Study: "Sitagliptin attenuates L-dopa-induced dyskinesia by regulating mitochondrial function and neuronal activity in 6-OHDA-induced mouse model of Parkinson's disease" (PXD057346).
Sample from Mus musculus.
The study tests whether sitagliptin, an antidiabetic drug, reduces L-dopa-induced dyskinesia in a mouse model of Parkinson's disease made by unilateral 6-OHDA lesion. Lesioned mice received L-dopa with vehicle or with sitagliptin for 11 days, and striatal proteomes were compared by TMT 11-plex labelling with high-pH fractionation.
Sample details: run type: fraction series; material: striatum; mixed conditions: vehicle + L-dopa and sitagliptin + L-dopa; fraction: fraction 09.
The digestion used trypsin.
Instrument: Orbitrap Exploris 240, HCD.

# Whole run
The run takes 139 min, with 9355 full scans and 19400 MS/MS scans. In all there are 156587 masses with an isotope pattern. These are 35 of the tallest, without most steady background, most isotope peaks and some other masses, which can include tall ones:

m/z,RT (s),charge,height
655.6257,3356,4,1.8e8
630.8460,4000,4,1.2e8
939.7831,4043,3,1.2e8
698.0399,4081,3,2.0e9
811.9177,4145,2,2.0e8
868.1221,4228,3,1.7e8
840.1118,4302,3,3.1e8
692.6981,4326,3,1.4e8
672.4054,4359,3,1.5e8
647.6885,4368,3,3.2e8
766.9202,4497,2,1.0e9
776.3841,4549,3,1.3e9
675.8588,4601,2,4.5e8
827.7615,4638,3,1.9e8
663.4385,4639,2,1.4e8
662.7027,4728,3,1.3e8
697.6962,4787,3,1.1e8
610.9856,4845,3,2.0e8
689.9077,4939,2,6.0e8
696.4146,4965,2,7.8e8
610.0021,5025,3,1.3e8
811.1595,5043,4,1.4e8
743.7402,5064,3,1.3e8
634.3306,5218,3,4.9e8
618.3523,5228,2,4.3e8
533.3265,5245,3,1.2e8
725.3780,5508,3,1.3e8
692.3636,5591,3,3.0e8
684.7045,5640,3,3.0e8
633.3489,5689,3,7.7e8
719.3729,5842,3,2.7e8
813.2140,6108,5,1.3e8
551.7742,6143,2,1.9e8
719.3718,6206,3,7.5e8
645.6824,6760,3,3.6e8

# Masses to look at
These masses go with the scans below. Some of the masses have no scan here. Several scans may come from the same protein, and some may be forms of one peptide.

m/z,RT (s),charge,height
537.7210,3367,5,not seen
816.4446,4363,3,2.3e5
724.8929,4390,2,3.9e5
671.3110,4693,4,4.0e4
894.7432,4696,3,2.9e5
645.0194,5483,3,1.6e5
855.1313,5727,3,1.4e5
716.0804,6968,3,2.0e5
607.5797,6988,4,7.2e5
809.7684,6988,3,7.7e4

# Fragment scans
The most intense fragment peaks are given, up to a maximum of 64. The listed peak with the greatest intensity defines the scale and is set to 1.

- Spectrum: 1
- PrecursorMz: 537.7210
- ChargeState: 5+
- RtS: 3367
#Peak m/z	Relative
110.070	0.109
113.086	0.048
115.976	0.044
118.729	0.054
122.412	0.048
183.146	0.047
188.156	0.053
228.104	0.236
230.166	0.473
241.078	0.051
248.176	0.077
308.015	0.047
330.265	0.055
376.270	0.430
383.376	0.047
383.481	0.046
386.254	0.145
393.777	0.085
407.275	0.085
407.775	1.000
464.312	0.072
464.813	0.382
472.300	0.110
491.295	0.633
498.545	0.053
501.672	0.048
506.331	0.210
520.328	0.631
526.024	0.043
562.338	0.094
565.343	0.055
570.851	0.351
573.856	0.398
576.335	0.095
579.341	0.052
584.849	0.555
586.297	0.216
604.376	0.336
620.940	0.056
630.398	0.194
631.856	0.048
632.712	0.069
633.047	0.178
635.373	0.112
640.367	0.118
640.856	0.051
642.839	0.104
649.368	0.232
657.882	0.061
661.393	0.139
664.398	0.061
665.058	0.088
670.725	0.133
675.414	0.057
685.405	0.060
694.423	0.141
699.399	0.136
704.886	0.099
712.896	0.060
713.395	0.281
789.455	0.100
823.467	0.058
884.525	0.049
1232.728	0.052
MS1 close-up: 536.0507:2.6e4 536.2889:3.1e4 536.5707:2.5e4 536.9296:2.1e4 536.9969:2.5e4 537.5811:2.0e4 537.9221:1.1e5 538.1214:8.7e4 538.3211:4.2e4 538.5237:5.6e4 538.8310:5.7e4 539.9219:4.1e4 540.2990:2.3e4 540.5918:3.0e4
Assignments: [(376.270, "y1 +K[TMT6plex]"), (491.295, "y2 +D"), (604.376, "y3 +I"), (675.414, "y4 +A"), (789.455, "y5 +N"), (573.856, "y6^2+ +K[TMT6plex]"), (630.398, "y7^2+ +I"), (694.423, "y8^2+ +Q"), (823.467, "y10^2+ +EE"), (407.775, "b4^2+"), (520.328, "b6^2+ +PQ"), (584.849, "b7^2+ +E"), (649.368, "b8^2+ +E"), (713.395, "b9^2+ +Q"), (632.712, "b11^3+ +IK[TMT6plex]"), (670.725, "b12^3+ +N"), (565.343, "y6-NH3^2+"), (576.335, "b7-NH3^2+"), (640.367, "b8-H2O^2+"), (640.856, "b8-NH3^2+"), (704.886, "b9-NH3^2+"), (472.300, "internal-K[TMT6plex]N"), (230.166, "intact tag")]
Hits:
1. [TMT6plex]-K[TMT6plex]LGGPQEEQIK[TMT6plex]NAIDK[TMT6plex] (prob. 99%)

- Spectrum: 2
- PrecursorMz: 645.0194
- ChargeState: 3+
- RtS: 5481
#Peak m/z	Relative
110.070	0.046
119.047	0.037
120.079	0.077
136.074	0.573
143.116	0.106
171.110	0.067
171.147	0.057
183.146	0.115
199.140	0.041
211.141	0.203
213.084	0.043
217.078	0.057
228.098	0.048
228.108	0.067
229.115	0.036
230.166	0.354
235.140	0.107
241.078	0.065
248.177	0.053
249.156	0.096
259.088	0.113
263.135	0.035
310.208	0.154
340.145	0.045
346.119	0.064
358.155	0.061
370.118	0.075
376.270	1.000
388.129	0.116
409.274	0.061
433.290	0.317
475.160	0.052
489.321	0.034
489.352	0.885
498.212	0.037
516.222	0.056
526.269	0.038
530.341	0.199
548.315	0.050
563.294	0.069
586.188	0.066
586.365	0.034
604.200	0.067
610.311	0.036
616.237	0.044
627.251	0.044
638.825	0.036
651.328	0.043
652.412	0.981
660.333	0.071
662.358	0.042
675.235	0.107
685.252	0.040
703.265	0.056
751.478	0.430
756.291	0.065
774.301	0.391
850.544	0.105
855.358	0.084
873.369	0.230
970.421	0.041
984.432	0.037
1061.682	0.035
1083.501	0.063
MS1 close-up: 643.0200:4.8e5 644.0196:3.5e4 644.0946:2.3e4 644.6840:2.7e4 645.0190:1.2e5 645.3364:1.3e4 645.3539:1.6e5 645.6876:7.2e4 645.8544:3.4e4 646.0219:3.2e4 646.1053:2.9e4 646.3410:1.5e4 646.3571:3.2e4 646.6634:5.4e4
Assignments: [(376.270, "y1 +K[TMT6plex]"), (489.352, "y2 +L"), (652.412, "y3 +Y"), (751.478, "y4 +V"), (850.544, "y5 +V"), (171.110, "b2 +VA"), (516.222, "b5 +SEE"), (774.301, "b7 +EE"), (873.369, "b8 +V"), (970.421, "b9 +P"), (1083.501, "b10 +L"), (498.212, "b5-H2O"), (627.251, "b6-H2O"), (756.291, "b7-H2O"), (855.358, "b8-H2O"), (143.116, "a2"), (171.147, "internal-VV-CO"), (183.146, "internal-PL-CO"), (199.140, "internal-VV"), (211.141, "internal-PL"), (217.078, "internal-SE"), (229.115, "internal-EV"), (235.140, "internal-VY-CO"), (241.078, "internal-EE-H2O"), (259.088, "internal-EE"), (263.135, "internal-VY"), (310.208, "internal-VPL"), (340.145, "internal-EEV-H2O"), (346.119, "internal-SEE"), (358.155, "internal-EEV"), (370.118, "internal-EEE-H2O"), (388.129, "internal-EEE"), (409.274, "internal-VPLV"), (475.160, "internal-SEEE"), (136.074, "imm(Y)"), (230.166, "intact tag")]
Hits:
1. VASEEEEVPLVVYLK[TMT6plex] (prob. 99%)

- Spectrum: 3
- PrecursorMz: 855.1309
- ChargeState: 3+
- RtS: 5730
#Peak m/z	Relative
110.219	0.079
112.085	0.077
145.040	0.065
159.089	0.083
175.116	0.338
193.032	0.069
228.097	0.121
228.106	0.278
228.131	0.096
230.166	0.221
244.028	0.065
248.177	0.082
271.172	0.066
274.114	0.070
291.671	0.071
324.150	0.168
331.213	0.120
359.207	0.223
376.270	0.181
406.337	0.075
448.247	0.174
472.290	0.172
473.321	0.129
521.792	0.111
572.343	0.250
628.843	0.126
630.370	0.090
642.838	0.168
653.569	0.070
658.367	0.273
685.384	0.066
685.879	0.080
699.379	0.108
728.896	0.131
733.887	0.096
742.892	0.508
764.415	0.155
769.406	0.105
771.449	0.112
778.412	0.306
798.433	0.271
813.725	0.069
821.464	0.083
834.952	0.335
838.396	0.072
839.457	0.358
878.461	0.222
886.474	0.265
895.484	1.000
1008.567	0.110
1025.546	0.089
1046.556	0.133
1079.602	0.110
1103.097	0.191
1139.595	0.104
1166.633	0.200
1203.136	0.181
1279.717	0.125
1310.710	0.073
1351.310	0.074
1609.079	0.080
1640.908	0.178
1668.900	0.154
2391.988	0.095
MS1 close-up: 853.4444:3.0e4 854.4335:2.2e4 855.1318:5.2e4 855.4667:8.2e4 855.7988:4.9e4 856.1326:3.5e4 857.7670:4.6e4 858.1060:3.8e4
Assignments: [(175.116, "y1 +R"), (572.343, "y5"), (798.433, "y7 +PE"), (895.484, "y8 +P"), (448.247, "y8^2+"), (1008.567, "y9 +L"), (1079.602, "y10 +A"), (1166.633, "y11 +S"), (1279.717, "y12 +L"), (839.457, "y15^2+ +RNQ"), (1046.556, "y18^2+ +WLD"), (1103.097, "y19^2+ +L"), (359.207, "b1 +[TMT6plex]-E"), (472.290, "b2 +L"), (658.367, "b3 +W"), (771.449, "b4 +L"), (886.474, "b5 +D"), (521.792, "b6^2+ +R"), (642.838, "b8^2+ +NQ"), (699.379, "b9^2+ +L"), (742.892, "b10^2+ +S"), (778.412, "b11^2+ +A"), (1668.900, "b12 +L"), (834.952, "b12^2+"), (271.172, "y2-NH3"), (878.461, "y8-NH3"), (1025.546, "b6-NH3"), (1139.595, "b7-NH3"), (733.887, "b10-H2O^2+"), (769.406, "b11-H2O^2+"), (331.213, "a1"), (630.370, "a3"), (1640.908, "a12"), (228.131, "internal-NL"), (324.150, "internal-PPE"), (112.085, "imm(R-NH3)"), (159.089, "imm(W)"), (230.166, "intact tag")]
Hits:
1. [TMT6plex]-ELWLDRNQLSALPPELGNLR (prob. 99%)

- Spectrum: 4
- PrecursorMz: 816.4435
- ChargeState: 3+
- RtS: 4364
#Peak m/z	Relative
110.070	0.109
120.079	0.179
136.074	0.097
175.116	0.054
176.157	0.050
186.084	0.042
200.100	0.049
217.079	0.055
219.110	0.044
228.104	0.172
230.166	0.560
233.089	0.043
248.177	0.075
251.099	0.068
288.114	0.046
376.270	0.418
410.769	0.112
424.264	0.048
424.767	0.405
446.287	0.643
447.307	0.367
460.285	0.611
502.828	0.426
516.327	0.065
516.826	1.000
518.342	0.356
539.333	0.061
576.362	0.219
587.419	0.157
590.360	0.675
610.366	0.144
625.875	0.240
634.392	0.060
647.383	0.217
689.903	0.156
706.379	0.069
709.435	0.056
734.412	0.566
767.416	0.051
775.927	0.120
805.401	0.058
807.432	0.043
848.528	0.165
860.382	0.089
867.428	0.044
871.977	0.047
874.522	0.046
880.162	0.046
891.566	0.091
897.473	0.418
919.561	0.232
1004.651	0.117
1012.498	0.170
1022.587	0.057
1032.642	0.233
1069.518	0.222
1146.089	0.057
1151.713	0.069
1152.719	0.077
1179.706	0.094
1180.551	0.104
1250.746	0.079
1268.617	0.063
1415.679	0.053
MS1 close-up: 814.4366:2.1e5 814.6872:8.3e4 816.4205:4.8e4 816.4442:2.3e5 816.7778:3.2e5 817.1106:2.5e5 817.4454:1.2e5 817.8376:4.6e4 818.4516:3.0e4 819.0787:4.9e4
Assignments: no assignments
Hits: unidentified

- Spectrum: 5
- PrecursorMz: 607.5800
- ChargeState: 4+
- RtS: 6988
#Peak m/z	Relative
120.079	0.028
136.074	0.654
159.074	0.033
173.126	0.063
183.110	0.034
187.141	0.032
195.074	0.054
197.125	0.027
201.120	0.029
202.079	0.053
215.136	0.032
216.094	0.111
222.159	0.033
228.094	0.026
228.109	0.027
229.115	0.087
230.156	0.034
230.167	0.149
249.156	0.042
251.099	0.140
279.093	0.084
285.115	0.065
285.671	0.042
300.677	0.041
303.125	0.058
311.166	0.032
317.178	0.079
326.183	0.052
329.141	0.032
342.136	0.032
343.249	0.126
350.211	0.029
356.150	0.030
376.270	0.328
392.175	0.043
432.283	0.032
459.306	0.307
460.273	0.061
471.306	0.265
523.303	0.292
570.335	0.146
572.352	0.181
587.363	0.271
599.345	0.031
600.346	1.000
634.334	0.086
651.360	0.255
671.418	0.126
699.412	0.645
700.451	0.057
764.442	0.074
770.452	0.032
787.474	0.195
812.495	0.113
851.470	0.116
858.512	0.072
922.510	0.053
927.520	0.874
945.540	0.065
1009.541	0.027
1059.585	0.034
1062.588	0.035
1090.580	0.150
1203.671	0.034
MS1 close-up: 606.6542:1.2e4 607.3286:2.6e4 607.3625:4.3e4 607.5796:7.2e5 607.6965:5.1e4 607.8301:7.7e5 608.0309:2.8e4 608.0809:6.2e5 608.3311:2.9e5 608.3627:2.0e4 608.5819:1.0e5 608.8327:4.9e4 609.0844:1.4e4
Assignments: [(376.270, "y1 +K[TMT6plex]"), (523.303, "y2 +M[Oxidation]"), (651.360, "y3 +Q"), (326.183, "y3^2+"), (764.442, "y4 +L"), (851.470, "y5 +S"), (922.510, "y6 +A"), (1009.541, "y7 +S"), (343.249, "b1 +[TMT6plex]-L"), (471.306, "b2 +Q"), (600.346, "b3 +E"), (699.412, "b4 +V"), (812.495, "b5 +L"), (927.520, "b6 +D"), (1090.580, "b7 +Y"), (1203.671, "b8 +L"), (459.306, "y2-CH4SO"), (587.363, "y3-CH4SO"), (634.334, "y3-NH3"), (787.474, "y5-CH4SO"), (858.512, "y6-CH4SO"), (945.540, "y7-CH4SO"), (1059.585, "y8-CH4SO"), (572.352, "a3"), (671.418, "a4"), (1062.588, "a7"), (159.074, "internal-SA"), (173.126, "internal-SL-CO"), (183.110, "internal-SL-H2O"), (187.141, "internal-LT-CO"), (197.125, "internal-LT-H2O"), (201.120, "internal-SL"), (202.079, "internal-NS"), (215.136, "internal-LT"), (216.094, "internal-TN"), (229.115, "internal-EV"), (251.099, "internal-DY-CO"), (279.093, "internal-DY"), (285.115, "internal-TNS-H2O"), (303.125, "internal-TNS"), (392.175, "internal-LDY"), (136.074, "imm(Y)"), (230.167, "intact tag")]
Hits:
1. [TMT6plex]-LQEVLDYLTNSASLQM[Oxidation]K[TMT6plex] (prob. 99%)

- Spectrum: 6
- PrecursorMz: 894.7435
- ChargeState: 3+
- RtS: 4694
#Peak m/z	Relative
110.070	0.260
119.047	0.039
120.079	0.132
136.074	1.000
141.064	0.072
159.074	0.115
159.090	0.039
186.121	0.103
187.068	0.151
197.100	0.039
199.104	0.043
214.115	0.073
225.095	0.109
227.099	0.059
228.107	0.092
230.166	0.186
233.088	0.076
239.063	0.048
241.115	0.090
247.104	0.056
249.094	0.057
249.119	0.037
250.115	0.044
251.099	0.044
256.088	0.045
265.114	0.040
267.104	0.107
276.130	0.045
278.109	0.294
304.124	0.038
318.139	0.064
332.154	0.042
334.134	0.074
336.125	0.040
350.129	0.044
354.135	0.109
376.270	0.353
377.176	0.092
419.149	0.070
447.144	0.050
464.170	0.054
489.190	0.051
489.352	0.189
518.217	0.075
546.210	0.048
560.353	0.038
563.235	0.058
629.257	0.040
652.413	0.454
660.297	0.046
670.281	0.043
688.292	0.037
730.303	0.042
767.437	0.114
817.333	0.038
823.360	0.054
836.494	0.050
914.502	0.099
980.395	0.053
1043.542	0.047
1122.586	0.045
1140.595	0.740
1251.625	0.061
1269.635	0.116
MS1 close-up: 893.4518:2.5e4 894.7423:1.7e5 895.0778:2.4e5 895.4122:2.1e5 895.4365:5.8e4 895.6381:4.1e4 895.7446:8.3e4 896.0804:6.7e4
Assignments: [(376.270, "y1 +K[TMT6plex]"), (489.352, "y2 +L"), (652.413, "y3 +Y"), (767.437, "y4 +D"), (914.502, "y5 +F"), (1043.542, "y6 +E"), (1140.595, "y7 +P"), (1269.635, "y8 +E"), (187.068, "b2 +GE"), (350.129, "b3 +Y"), (464.170, "b4 +N"), (563.235, "b5 +V"), (1122.586, "y7-H2O"), (1251.625, "y8-H2O"), (447.144, "b4-NH3"), (546.210, "b5-NH3"), (159.074, "a2"), (186.121, "internal-NV-CO"), (197.100, "internal-SH-CO"), (199.104, "internal-EP-CO"), (214.115, "internal-NV"), (225.095, "internal-SH"), (227.099, "internal-EP"), (233.088, "internal-YS-H2O"), (249.094, "internal-HE-H2O"), (249.119, "internal-TF"), (250.115, "internal-YN-CO"), (251.099, "internal-YS"), (267.104, "internal-HE"), (276.130, "internal-FQ"), (278.109, "internal-YN"), (336.125, "internal-SHE-H2O"), (354.135, "internal-SHE"), (377.176, "internal-YNV"), (489.190, "internal-PEFD"), (110.070, "imm(H)"), (120.079, "imm(F)"), (136.074, "imm(Y)"), (230.166, "intact tag")]
Hits:
1. GEYNVYSTFQSHEPEFDYLK[TMT6plex] (prob. 99%)

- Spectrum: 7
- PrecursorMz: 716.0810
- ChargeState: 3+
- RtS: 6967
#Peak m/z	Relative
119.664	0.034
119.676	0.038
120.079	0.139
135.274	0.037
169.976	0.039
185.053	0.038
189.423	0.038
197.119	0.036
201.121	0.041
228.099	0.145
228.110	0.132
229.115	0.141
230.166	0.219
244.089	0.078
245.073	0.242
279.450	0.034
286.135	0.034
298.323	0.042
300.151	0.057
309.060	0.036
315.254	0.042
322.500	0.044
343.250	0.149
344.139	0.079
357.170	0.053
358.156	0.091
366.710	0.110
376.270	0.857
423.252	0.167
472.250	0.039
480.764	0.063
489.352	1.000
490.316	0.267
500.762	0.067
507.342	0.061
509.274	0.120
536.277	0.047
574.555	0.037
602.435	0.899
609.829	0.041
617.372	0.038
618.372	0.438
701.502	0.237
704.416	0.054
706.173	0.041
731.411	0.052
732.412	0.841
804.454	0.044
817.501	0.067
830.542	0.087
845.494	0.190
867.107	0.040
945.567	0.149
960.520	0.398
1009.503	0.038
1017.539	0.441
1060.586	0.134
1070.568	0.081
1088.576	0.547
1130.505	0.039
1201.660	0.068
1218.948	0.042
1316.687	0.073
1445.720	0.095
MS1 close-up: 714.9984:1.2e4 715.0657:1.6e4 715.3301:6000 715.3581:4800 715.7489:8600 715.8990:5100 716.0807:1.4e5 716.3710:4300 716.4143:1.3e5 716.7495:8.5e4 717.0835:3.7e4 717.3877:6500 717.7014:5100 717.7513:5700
Assignments: [(376.270, "y1 +K[TMT6plex]"), (489.352, "y2 +L"), (602.435, "y3 +I"), (701.502, "y4 +V"), (830.542, "y5 +E"), (945.567, "y6 +D"), (343.250, "b1 +[TMT6plex]-I"), (490.316, "b2 +F"), (618.372, "b3 +Q"), (732.412, "b4 +N"), (845.494, "b5 +L"), (960.520, "b6 +N[Deamidated]"), (1017.539, "b7 +G"), (1088.576, "b8 +A"), (1201.660, "b9 +L"), (1316.687, "b10 +D"), (1445.720, "b11 +E"), (1070.568, "b8-H2O"), (315.254, "a1"), (704.416, "a4"), (817.501, "a5"), (1060.586, "a8"), (201.121, "internal-LN[Deamidated]-CO"), (229.115, "internal-LN[Deamidated]"), (244.089, "internal-N[Deamidated]GA"), (245.073, "internal-DE"), (286.135, "internal-LN[Deamidated]G"), (300.151, "internal-ALD"), (344.139, "internal-DEV"), (357.170, "internal-LN[Deamidated]GA"), (358.156, "internal-LDE"), (120.079, "imm(F)"), (230.166, "intact tag")]
Hits:
1. [TMT6plex]-IFQNLN[Deamidated]GALDEVILK[TMT6plex] (prob. 99%)

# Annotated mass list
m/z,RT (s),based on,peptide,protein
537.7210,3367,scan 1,[TMT6plex]-K[TMT6plex]LGGPQEEQIK[TMT6plex]NAIDK[TMT6plex],Taldo1
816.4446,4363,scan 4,not assigned,-
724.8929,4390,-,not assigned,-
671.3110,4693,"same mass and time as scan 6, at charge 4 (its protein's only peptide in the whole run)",GEYNVYSTFQSHEPEFDYLK[TMT6plex],Ppp2r2a (or a close relative) (rests on one peptide)
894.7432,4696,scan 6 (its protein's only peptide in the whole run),GEYNVYSTFQSHEPEFDYLK[TMT6plex],Ppp2r2a (or a close relative) (rests on one peptide)
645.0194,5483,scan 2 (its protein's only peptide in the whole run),VASEEEEVPLVVYLK[TMT6plex],Synpo (rests on one peptide)
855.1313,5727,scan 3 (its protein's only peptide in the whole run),[TMT6plex]-ELWLDRNQLSALPPELGNLR,Scrib (rests on one peptide)
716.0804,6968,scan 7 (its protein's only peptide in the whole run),[TMT6plex]-IFQNLN[Deamidated]GALDEVILK[TMT6plex],Plod3 (rests on one peptide)
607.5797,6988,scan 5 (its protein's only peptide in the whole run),[TMT6plex]-LQEVLDYLTNSASLQM[Oxidation]K[TMT6plex],Uba3 (rests on one peptide)
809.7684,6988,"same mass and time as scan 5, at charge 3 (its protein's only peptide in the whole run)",[TMT6plex]-LQEVLDYLTNSASLQM[Oxidation]K[TMT6plex],Uba3 (rests on one peptide)